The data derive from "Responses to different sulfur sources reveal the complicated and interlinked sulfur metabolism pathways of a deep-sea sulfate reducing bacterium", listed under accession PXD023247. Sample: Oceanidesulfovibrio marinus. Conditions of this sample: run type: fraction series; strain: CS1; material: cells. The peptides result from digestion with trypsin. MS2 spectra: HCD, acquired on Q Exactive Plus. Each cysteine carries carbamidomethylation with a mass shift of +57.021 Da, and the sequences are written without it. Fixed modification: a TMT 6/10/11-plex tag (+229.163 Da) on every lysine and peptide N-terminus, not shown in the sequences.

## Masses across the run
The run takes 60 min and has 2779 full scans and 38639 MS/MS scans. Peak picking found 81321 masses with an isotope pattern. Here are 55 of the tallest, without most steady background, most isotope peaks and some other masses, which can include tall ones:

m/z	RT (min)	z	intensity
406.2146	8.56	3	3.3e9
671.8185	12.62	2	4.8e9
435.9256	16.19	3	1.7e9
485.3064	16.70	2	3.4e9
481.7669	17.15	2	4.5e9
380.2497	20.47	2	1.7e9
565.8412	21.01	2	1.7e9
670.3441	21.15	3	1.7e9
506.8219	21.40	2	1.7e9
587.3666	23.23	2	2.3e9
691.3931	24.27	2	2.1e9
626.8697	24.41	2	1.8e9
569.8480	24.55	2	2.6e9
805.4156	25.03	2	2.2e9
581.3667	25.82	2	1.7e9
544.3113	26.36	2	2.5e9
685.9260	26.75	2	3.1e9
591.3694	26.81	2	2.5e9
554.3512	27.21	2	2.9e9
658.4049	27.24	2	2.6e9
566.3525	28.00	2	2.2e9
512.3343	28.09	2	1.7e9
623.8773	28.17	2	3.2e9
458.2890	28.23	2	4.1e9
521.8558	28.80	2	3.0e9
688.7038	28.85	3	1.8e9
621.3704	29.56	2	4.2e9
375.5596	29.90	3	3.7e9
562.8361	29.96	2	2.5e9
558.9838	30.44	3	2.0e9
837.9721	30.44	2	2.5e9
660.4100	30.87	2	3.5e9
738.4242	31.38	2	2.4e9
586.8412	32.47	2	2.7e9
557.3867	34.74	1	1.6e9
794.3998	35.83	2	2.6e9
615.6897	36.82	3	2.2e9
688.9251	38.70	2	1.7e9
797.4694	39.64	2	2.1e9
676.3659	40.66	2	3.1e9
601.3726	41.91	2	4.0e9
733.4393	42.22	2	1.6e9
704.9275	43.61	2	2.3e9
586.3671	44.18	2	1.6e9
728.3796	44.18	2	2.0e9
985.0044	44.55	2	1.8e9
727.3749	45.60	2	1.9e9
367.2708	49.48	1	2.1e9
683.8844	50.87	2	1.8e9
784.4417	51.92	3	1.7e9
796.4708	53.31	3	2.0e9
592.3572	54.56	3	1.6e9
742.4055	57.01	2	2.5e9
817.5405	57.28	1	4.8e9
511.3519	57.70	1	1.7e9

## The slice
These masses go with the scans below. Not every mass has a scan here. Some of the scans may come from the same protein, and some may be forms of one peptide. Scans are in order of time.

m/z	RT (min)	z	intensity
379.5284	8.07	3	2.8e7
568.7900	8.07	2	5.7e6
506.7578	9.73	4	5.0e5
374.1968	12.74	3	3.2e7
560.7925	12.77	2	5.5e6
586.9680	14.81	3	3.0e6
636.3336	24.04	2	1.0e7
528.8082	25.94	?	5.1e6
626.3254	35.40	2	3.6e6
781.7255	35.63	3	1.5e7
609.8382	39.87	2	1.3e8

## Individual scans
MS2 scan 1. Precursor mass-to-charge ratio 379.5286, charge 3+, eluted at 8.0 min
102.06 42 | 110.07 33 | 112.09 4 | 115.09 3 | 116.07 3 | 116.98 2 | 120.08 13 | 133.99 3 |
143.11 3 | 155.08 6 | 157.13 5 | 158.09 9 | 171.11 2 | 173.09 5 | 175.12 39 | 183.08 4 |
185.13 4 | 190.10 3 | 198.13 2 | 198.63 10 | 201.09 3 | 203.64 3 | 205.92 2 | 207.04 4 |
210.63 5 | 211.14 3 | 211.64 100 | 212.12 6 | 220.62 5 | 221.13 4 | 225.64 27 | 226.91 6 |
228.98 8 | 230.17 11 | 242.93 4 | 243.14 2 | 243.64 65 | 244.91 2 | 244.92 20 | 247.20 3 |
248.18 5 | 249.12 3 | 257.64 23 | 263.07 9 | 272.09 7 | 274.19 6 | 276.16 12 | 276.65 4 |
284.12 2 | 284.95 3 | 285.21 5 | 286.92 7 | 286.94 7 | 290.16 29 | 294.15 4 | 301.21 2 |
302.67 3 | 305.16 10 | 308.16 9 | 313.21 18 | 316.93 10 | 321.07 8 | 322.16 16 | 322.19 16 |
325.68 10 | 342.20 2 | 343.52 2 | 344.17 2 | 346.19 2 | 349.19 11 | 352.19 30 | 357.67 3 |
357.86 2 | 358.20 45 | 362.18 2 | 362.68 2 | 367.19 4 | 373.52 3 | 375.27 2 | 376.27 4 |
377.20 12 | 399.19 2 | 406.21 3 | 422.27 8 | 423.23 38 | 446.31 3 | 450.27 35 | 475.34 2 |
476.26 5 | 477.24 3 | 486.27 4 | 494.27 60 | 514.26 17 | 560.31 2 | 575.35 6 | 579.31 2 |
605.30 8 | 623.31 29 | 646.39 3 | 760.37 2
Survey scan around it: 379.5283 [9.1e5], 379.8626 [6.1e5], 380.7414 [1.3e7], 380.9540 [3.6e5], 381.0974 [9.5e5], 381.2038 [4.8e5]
Likeliest peptide: M(+15.99)HEATFR
Probability correct: 0.99
From: Disulfide reductase (DQK91_21720, A0A6P1ZBR9)
Peak annotations: 175.12 = y_1, 322.19 = y_2, 423.23 = y_3, 212.12 = y_3 2+, 494.27 = y_4, 623.31 = y_5, 760.37 = y_6, 377.20 = b_1, 514.26 = b_2, 257.64 = b_2 2+, 322.16 = b_3 2+, 357.67 = b_4 2+, 158.09 = y_1-NH3, 305.16 = y_2-NH3, 406.21 = y_3-NH3, 476.26 = y_4-H2O, 477.24 = y_4-NH3, 605.30 = y_5-H2O, 450.27 = b_2-CH4SO, 579.31 = b_3-CH4SO, 399.19 = b_5-H2O 2+, 486.27 = a_2, 358.20 = precursor-CH4SO 3+, 373.52 = precursor-H2O 3+, 102.06 = Imm-E, 110.07 = Imm-H, 112.09 = Imm-R-NH3, 120.08 = Imm-F, 230.17 = cleaved tag

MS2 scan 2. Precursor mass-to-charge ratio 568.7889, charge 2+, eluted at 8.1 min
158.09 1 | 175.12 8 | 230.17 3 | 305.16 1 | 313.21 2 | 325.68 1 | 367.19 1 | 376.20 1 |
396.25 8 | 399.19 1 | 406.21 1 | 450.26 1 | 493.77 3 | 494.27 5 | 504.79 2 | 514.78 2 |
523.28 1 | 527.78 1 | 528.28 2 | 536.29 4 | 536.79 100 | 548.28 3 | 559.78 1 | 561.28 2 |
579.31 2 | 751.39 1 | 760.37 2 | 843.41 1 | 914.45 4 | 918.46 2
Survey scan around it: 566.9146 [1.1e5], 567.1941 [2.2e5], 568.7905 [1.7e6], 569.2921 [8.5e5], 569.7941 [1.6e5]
Same neutral mass as scan 1, in a different charge state and at about the same time. The peaks in common include that scan's y_1, y_4 and y_6.
Likeliest peptide: M(+15.99)HEATFR
Probability correct: 0.90
From: Disulfide reductase (DQK91_21720, A0A6P1ZBR9)
Peak annotations: 175.12 = y_1, 494.27 = y_4, 760.37 = y_6, 158.09 = y_1-NH3, 305.16 = y_2-NH3, 406.21 = y_3-NH3, 450.26 = b_2-CH4SO, 579.31 = b_3-CH4SO, 751.39 = b_5-CH4SO, 399.19 = b_5-H2O 2+, 536.79 = precursor-CH4SO 2+, 559.78 = precursor-H2O 2+, 230.17 = cleaved tag

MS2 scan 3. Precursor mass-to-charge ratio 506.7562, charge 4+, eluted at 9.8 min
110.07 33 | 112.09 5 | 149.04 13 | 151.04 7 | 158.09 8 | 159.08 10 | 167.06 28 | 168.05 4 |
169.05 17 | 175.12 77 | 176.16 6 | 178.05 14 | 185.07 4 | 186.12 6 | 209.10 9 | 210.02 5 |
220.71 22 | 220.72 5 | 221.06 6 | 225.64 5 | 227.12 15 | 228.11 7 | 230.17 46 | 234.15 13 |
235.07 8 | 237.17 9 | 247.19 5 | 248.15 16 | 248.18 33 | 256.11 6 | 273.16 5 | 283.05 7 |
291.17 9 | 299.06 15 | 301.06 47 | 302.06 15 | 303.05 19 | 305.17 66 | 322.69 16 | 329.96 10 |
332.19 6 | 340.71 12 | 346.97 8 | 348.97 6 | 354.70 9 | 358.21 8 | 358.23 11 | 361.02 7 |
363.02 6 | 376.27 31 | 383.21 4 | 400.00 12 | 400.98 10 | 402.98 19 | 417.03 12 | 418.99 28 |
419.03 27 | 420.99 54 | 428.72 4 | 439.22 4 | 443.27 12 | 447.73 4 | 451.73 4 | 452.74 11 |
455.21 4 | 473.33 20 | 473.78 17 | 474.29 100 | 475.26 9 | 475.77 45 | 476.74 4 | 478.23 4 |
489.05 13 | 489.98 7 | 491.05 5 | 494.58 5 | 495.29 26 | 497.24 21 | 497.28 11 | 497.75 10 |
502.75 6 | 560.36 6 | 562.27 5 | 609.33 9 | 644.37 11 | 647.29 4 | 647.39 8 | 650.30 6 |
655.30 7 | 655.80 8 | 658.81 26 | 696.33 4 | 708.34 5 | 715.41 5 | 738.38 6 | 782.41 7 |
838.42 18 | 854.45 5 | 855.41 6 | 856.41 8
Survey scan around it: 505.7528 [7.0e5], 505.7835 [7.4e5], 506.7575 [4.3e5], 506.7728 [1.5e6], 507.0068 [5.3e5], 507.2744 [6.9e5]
Likeliest peptide: QHNVGEDNADAHMK
Probability correct: 0.99
From: YjbQ family protein (DQK91_00015, A0A6P1ZP61)
Peak annotations: 376.27 = y_1, 644.37 = y_3, 322.69 = y_3 2+, 715.41 = y_4, 358.21 = y_4 2+, 658.81 = y_10 2+, 708.34 = y_11 2+, 358.23 = b_1, 495.29 = b_2, 248.15 = b_2 2+, 609.33 = b_3, 305.17 = b_3 2+, 354.70 = b_4 2+, 383.21 = b_5 2+, 447.73 = b_6 2+, 562.27 = b_8 2+, 655.30 = b_10 2+, 650.30 = y_10-NH3 2+, 439.22 = b_6-NH3 2+, 110.07 = Imm-H, 230.17 = cleaved tag, 655.80 = b_10 2+ isotope

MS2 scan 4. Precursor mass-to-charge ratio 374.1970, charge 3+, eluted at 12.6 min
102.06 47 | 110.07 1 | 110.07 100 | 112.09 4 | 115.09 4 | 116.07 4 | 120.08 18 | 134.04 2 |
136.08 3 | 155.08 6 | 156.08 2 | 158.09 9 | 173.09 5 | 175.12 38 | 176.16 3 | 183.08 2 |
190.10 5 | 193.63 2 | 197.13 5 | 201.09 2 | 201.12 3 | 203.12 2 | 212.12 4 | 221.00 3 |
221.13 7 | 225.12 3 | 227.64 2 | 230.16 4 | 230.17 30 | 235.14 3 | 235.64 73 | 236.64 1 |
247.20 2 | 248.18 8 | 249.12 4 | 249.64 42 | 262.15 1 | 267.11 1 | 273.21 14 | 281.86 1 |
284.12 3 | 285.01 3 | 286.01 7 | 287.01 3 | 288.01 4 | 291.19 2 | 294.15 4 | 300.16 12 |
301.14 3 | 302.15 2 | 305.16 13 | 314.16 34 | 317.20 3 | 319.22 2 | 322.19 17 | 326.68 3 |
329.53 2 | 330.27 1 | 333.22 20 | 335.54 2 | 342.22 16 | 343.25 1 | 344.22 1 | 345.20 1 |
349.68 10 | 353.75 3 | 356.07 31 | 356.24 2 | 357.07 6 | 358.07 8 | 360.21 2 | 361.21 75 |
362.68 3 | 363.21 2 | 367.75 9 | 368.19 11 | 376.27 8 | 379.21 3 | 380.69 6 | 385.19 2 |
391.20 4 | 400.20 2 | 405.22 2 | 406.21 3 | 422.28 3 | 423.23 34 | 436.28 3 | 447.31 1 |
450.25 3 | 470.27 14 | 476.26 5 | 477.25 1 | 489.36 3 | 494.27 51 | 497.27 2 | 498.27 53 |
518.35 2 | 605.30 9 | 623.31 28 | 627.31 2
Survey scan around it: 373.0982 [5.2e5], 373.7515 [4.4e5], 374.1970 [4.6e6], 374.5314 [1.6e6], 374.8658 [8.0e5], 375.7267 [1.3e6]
Against scan 1, the neutral mass is about 15.99 Da lighter. The peaks in common include that scan's y_1, y_2, y_3, y_3 2+, y_4 and y_5. Moved by the same mass, divided by the ion's charge: scan 1's b_1 to 361.21, b_2 to 498.27, b_2 2+ to 249.64, b_3 2+ to 314.16, b_4 2+ to 349.68.
Likeliest peptide: MHEATFR
Probability correct: 0.99
From: Disulfide reductase (DQK91_21720, A0A6P1ZBR9)
Peak annotations: 175.12 = y_1, 322.19 = y_2, 423.23 = y_3, 212.12 = y_3 2+, 494.27 = y_4, 623.31 = y_5, 380.69 = y_6 2+, 361.21 = b_1, 498.27 = b_2, 249.64 = b_2 2+, 627.31 = b_3, 314.16 = b_3 2+, 349.68 = b_4 2+, 400.20 = b_5 2+, 158.09 = y_1-NH3, 305.16 = y_2-NH3, 405.22 = y_3-H2O, 406.21 = y_3-NH3, 203.12 = y_3-H2O 2+, 476.26 = y_4-H2O, 477.25 = y_4-NH3, 605.30 = y_5-H2O, 391.20 = b_5-H2O 2+, 333.22 = a_1, 470.27 = a_2, 368.19 = precursor-H2O 3+, 155.08 = AT-H2O internal, 173.09 = AT internal, 183.08 = EA-H2O internal, 201.09 = EA internal, 221.13 = TF-CO internal, 249.12 = TF internal, 267.11 = HE internal, 102.06 = Imm-E, 110.07 = Imm-H, 112.09 = Imm-R-NH3, 120.08 = Imm-F, 230.17 = cleaved tag

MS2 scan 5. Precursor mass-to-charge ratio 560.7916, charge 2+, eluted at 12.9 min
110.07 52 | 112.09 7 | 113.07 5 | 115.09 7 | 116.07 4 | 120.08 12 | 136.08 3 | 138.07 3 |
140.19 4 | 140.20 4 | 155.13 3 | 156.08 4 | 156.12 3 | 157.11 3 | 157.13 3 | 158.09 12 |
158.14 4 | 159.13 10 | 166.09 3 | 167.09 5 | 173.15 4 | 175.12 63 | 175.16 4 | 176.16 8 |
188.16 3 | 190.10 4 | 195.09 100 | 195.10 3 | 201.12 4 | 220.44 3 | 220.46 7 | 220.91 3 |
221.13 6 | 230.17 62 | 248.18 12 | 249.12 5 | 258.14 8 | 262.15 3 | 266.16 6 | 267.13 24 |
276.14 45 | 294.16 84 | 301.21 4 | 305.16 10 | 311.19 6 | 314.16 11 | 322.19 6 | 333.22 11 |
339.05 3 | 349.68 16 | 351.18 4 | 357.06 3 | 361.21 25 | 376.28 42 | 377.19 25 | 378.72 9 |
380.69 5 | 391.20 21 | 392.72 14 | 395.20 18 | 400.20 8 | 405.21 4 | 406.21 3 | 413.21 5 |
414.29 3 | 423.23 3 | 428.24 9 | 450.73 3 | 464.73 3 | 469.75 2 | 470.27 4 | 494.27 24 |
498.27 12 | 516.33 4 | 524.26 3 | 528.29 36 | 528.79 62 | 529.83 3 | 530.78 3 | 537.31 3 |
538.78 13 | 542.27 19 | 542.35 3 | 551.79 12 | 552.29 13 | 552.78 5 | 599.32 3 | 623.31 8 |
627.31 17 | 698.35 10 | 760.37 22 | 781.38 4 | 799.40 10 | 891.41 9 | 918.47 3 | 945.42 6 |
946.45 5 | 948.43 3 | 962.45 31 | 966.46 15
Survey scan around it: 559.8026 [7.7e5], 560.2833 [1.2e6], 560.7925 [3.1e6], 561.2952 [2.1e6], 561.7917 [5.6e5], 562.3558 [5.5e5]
Same neutral mass as scan 4, at another charge and at about the same time. Shared peaks include scan 4's b_4 2+, b_5 2+, y_1, y_2, y_3, y_4, y_5 and y_6 2+.
Likeliest peptide: MHEATFR
Probability correct: 0.99
From: Disulfide reductase (DQK91_21720, A0A6P1ZBR9)
Peak annotations: 175.12 = y_1, 322.19 = y_2, 423.23 = y_3, 494.27 = y_4, 623.31 = y_5, 760.37 = y_6, 380.69 = y_6 2+, 361.21 = b_1, 498.27 = b_2, 627.31 = b_3, 698.35 = b_4, 349.68 = b_4 2+, 799.40 = b_5, 400.20 = b_5 2+, 157.11 = y_1-H2O, 158.09 = y_1-NH3, 305.16 = y_2-NH3, 406.21 = y_3-NH3, 781.38 = b_5-H2O, 391.20 = b_5-H2O 2+, 464.73 = b_6-H2O 2+, 333.22 = a_1, 470.27 = a_2, 599.32 = a_3, 551.79 = precursor-H2O 2+, 110.07 = Imm-H, 112.09 = Imm-R-NH3, 120.08 = Imm-F, 230.17 = cleaved tag

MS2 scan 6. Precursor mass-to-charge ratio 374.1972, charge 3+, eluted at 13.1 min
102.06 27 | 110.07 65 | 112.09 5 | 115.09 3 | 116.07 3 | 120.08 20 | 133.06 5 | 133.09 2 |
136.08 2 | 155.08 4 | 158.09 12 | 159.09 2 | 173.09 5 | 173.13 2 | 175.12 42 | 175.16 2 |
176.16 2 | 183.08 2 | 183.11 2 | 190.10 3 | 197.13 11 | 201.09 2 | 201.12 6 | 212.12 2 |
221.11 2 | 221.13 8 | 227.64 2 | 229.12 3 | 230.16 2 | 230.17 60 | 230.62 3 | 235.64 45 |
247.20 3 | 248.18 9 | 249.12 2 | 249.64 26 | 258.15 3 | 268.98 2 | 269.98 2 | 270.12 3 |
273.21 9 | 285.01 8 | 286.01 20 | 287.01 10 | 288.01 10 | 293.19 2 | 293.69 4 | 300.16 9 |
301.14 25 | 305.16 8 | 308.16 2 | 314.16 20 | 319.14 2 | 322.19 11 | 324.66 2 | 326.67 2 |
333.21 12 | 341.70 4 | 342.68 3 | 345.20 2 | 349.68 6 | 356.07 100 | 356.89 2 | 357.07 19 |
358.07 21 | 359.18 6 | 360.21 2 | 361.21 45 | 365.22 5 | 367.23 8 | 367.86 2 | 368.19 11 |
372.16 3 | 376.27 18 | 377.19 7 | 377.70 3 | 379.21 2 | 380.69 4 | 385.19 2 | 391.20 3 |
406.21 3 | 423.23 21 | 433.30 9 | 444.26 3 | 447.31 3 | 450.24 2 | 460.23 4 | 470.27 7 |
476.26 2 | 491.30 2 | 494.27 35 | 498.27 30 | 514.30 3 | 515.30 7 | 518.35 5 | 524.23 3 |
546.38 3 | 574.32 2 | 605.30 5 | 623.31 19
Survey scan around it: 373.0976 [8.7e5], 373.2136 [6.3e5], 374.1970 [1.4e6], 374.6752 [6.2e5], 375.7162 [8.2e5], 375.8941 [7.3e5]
The same precursor as scan 4. The peaks in common include scan 4's b_4 2+, y_1, y_2, y_3, y_3 2+, y_4, y_5 and y_6 2+.
Likeliest peptide: MHEATFR
Probability correct: 0.99
From: Disulfide reductase (DQK91_21720, A0A6P1ZBR9)
Peak annotations: 175.12 = y_1, 322.19 = y_2, 423.23 = y_3, 212.12 = y_3 2+, 494.27 = y_4, 623.31 = y_5, 380.69 = y_6 2+, 361.21 = b_1, 498.27 = b_2, 249.64 = b_2 2+, 314.16 = b_3 2+, 349.68 = b_4 2+, 158.09 = y_1-NH3, 305.16 = y_2-NH3, 406.21 = y_3-NH3, 476.26 = y_4-H2O, 605.30 = y_5-H2O, 391.20 = b_5-H2O 2+, 333.21 = a_1, 470.27 = a_2, 368.19 = precursor-H2O 3+, 155.08 = AT-H2O internal, 173.09 = AT internal, 183.08 = EA-H2O internal, 201.09 = EA internal, 221.13 = TF-CO internal, 249.12 = TF internal, 102.06 = Imm-E, 110.07 = Imm-H, 112.09 = Imm-R-NH3, 120.08 = Imm-F, 230.17 = cleaved tag

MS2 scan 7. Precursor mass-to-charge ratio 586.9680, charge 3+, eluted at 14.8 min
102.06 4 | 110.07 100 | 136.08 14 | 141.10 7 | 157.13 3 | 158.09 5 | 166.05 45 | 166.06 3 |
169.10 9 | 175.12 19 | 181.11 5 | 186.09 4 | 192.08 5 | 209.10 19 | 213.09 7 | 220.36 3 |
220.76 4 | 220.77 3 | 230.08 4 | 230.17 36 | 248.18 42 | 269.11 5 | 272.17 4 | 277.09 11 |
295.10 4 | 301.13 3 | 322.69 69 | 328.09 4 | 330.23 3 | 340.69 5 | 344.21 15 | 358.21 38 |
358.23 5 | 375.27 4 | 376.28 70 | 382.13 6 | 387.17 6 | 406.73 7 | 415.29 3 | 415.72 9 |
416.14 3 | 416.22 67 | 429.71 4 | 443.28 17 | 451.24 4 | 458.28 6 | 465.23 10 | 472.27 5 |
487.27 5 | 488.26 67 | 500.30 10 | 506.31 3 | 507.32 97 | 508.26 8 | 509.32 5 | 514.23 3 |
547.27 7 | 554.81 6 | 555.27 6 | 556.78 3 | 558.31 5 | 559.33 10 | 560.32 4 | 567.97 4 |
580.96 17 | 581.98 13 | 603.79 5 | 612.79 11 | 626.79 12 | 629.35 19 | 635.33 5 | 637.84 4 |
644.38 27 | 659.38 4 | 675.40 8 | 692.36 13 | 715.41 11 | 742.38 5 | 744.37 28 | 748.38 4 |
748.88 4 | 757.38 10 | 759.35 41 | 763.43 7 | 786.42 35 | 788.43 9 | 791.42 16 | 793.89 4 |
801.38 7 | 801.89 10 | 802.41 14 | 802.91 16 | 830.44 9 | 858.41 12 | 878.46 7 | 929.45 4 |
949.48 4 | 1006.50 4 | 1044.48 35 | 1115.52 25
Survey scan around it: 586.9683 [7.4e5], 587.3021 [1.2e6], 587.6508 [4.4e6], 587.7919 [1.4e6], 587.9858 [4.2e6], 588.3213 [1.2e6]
Against scan 3, the neutral mass is about 265.11 Da lighter. Shared peaks include that scan's y_1, y_3, y_3 2+, y_4 and y_4 2+. Moved by the same mass: scan 3's b_3 to 344.21 (b_1 here).
Likeliest peptide: NVGEDNADAHMK
Probability correct: 0.99
From: YjbQ family protein (DQK91_00015, A0A6P1ZP61)
Peak annotations: 376.28 = y_1, 507.32 = y_2, 644.38 = y_3, 322.69 = y_3 2+, 715.41 = y_4, 358.21 = y_4 2+, 830.44 = y_5, 415.72 = y_5 2+, 451.24 = y_6 2+, 508.26 = y_7 2+, 344.21 = b_1, 443.28 = b_2, 500.30 = b_3, 629.35 = b_4, 744.37 = b_5, 858.41 = b_6, 929.45 = b_7, 1044.48 = b_8, 1115.52 = b_9, 626.79 = b_10 2+, 556.78 = y_8-H2O 2+, 415.29 = a_2, 580.96 = precursor-H2O 3+, 158.09 = NA-CO internal, 181.11 = AH-CO internal, 186.09 = NA internal, 209.10 = AH internal, 230.08 = DN internal, 269.11 = HM internal, 416.14 = GEDN internal, 102.06 = Imm-E, 110.07 = Imm-H, 230.17 = cleaved tag

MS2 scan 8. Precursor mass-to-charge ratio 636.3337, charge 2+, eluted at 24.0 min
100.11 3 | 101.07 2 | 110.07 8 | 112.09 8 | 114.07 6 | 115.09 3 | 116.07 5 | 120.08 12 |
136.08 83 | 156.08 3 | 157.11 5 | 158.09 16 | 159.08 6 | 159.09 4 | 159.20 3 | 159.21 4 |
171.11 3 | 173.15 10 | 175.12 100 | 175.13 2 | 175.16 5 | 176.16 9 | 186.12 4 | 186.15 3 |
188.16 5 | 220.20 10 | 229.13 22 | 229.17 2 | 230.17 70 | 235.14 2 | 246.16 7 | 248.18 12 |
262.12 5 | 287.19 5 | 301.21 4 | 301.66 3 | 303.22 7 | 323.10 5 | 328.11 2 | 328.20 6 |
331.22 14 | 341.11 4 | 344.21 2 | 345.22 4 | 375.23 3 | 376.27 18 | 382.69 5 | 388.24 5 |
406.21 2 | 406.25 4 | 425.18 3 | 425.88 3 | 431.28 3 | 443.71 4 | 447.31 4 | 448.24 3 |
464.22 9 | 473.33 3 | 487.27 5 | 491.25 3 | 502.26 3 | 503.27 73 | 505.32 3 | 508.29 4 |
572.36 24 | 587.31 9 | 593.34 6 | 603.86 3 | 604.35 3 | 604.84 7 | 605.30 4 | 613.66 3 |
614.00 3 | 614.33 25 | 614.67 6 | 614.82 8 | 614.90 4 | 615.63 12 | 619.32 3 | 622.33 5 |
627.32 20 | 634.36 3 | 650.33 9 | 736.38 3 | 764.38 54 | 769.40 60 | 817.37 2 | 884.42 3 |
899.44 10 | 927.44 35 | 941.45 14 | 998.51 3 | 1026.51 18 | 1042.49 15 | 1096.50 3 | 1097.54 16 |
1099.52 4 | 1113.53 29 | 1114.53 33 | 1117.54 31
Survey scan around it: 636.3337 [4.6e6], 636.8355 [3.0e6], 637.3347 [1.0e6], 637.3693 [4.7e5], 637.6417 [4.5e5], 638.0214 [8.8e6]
Likeliest peptide: TGDFNYVAR
Probability correct: 0.99
From: 5'-deoxynucleotidase (DQK91_00185, A0A6P1ZMX5)
Peak annotations: 175.12 = y_1, 246.16 = y_2, 345.22 = y_3, 508.29 = y_4, 622.33 = y_5, 769.40 = y_6, 884.42 = y_7, 941.45 = y_8, 331.22 = b_1, 388.24 = b_2, 503.27 = b_3, 650.33 = b_4, 764.38 = b_5, 927.44 = b_6, 1026.51 = b_7, 1097.54 = b_8, 157.11 = y_1-H2O, 158.09 = y_1-NH3, 229.13 = y_2-NH3, 328.20 = y_3-NH3, 605.30 = y_5-NH3, 303.22 = a_1, 736.38 = a_5, 899.44 = a_6, 998.51 = a_7, 627.32 = precursor-H2O 2+, 171.11 = VA internal, 262.12 = FN internal, 425.18 = FNY internal, 112.09 = Imm-R-NH3, 120.08 = Imm-F, 136.08 = Imm-Y, 230.17 = cleaved tag

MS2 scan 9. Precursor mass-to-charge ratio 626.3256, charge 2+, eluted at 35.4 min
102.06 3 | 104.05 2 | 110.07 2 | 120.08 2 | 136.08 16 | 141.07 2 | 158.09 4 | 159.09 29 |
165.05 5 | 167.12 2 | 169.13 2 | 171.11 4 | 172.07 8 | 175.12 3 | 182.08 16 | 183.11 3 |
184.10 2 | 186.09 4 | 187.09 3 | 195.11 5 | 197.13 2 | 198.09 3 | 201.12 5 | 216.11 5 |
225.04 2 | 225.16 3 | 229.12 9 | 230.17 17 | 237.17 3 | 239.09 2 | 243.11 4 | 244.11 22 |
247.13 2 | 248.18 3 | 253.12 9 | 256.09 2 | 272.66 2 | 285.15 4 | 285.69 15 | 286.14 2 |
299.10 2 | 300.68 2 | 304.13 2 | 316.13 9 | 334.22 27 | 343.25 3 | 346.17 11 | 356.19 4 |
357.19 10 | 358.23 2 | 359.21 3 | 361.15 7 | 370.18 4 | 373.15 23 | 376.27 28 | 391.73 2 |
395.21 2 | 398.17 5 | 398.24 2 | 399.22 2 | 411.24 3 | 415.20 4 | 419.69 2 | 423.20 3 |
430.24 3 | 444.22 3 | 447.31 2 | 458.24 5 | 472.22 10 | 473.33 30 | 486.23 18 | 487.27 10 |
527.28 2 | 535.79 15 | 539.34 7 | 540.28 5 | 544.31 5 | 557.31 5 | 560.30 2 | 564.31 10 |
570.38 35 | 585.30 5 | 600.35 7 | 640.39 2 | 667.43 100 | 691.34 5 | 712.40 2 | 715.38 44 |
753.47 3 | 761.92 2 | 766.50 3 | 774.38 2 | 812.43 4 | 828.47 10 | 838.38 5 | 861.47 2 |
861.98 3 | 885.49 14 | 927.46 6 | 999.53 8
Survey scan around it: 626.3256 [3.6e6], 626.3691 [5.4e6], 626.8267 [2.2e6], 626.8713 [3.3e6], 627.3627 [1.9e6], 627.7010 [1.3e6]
Likeliest peptide: EQLDLGNAY
Probability correct: 0.99
From: 5'-deoxynucleotidase (DQK91_00185, A0A6P1ZMX5)
Peak annotations: 182.08 = y_1, 253.12 = y_2, 359.21 = b_1, 487.27 = b_2, 600.35 = b_3, 715.38 = b_4, 828.47 = b_5, 885.49 = b_6, 999.53 = b_7, 102.06 = Imm-E, 136.08 = Imm-Y, 230.17 = cleaved tag

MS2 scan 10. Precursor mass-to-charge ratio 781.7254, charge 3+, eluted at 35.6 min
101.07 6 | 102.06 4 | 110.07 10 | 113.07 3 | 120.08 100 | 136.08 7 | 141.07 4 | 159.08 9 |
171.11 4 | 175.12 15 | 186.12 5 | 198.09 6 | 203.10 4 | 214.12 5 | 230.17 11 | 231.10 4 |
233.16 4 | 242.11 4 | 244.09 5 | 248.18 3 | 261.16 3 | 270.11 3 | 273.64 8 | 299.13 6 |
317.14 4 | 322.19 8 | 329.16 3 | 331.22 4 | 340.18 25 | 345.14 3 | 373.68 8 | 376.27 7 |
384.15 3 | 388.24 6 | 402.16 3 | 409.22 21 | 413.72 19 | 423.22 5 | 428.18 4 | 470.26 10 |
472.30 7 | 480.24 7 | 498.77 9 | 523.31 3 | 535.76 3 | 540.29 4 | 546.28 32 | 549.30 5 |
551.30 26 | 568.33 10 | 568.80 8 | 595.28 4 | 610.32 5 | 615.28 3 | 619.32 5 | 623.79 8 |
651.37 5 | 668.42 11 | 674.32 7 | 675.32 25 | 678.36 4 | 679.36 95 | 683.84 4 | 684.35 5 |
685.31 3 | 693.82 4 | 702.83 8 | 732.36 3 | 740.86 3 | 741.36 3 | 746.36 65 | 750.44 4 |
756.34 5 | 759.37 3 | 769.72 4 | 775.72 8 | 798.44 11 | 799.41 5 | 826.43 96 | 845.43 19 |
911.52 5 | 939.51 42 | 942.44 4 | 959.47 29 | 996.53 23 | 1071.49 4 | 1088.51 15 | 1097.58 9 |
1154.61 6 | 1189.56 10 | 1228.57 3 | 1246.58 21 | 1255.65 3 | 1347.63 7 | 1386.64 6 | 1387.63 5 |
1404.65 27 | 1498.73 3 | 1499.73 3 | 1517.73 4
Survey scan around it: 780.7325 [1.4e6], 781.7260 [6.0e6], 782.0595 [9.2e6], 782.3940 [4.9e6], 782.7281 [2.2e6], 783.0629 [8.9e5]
Likeliest peptide: TGYQFLGTGTENVAEHSFR
Probability correct: 0.99
From: 5'-deoxynucleotidase (DQK91_00185, A0A6P1ZMX5)
Peak annotations: 175.12 = y_1, 322.19 = y_2, 409.22 = y_3, 546.28 = y_4, 273.64 = y_4 2+, 675.32 = y_5, 746.36 = y_6, 373.68 = y_6 2+, 845.43 = y_7, 423.22 = y_7 2+, 959.47 = y_8, 480.24 = y_8 2+, 1088.51 = y_9, 1189.56 = y_10, 595.28 = y_10 2+, 1246.58 = y_11, 623.79 = y_11 2+, 1347.63 = y_12, 674.32 = y_12 2+, 1404.65 = y_13, 702.83 = y_13 2+, 1517.73 = y_14, 759.37 = y_14 2+, 331.22 = b_1, 388.24 = b_2, 551.30 = b_3, 679.36 = b_4, 826.43 = b_5, 939.51 = b_6, 996.53 = b_7, 1097.58 = b_8, 1154.61 = b_9, 1255.65 = b_10, 1498.73 = b_12, 329.16 = y_5-H2O 2+, 942.44 = y_8-NH3, 1071.49 = y_9-NH3, 535.76 = y_9-H2O 2+, 1228.57 = y_11-H2O, 615.28 = y_11-NH3 2+, 1386.64 = y_13-H2O, 1387.63 = y_13-NH3, 693.82 = y_13-H2O 2+, 1499.73 = y_14-H2O, 523.31 = a_3, 651.37 = a_4, 798.44 = a_5, 911.52 = a_6, 775.72 = precursor-H2O 3+, 141.07 = GT-H2O internal, 159.08 = GT internal, 171.11 = LG internal, 186.12 = NV-CO internal, 203.10 = TE-CO internal, 214.12 = NV internal, 231.10 = TE internal, 233.16 = FL-CO internal, 244.09 = EN internal, 261.16 = FL internal, 317.14 = GTGT internal, 345.14 = TEN internal, 402.16 = GTEN internal, 101.07 = Imm-Q, 102.06 = Imm-E, 110.07 = Imm-H, 120.08 = Imm-F, 136.08 = Imm-Y, 230.17 = cleaved tag

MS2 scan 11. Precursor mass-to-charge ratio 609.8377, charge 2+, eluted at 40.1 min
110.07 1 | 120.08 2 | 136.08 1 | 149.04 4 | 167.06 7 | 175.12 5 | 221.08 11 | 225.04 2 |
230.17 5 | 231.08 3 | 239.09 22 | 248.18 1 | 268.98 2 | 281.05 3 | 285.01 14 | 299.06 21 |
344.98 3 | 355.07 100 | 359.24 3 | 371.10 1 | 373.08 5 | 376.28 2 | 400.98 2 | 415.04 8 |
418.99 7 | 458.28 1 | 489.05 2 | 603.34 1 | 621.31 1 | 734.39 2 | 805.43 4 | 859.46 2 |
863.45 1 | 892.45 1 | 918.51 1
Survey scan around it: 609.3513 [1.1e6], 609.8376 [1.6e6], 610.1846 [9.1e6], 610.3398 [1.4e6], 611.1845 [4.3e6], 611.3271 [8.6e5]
Likeliest peptide: LDLGTWER
Probability correct: 0.35
From: YjbQ family protein (DQK91_00015, A0A6P1ZP61), if the peptide is right
Peak annotations: 175.12 = y_1, 458.28 = b_2, 230.17 = cleaved tag

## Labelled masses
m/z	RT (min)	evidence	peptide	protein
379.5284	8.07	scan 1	M(+15.99)HEATFR	Disulfide reductase (A0A6P1ZBR9)
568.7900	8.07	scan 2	M(+15.99)HEATFR	Disulfide reductase (A0A6P1ZBR9)
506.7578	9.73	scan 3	QHNVGEDNADAHMK	YjbQ family protein (A0A6P1ZP61)
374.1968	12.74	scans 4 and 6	MHEATFR	Disulfide reductase (A0A6P1ZBR9)
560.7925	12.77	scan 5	MHEATFR	Disulfide reductase (A0A6P1ZBR9)
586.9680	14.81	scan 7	NVGEDNADAHMK	YjbQ family protein (A0A6P1ZP61)
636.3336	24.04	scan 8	TGDFNYVAR	5'-deoxynucleotidase (A0A6P1ZMX5)
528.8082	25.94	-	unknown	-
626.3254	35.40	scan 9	EQLDLGNAY	5'-deoxynucleotidase (A0A6P1ZMX5)
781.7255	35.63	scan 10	TGYQFLGTGTENVAEHSFR	5'-deoxynucleotidase (A0A6P1ZMX5)
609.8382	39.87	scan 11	LDLGTWER (only a guess)	YjbQ family protein (A0A6P1ZP61), if the peptide is right

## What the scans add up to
- Scans 3 and 7: 2 peptides of YjbQ family protein (DQK91_00015, A0A6P1ZP61). These scans cover residues 80-93 of its 138 residues. Scan 11 may belong here too.
- Scans 8, 9 and 10: 3 peptides of 5'-deoxynucleotidase (DQK91_00185, A0A6P1ZMX5). These scans cover residues 34-52, 85-93 and 149-157 of its 208 residues.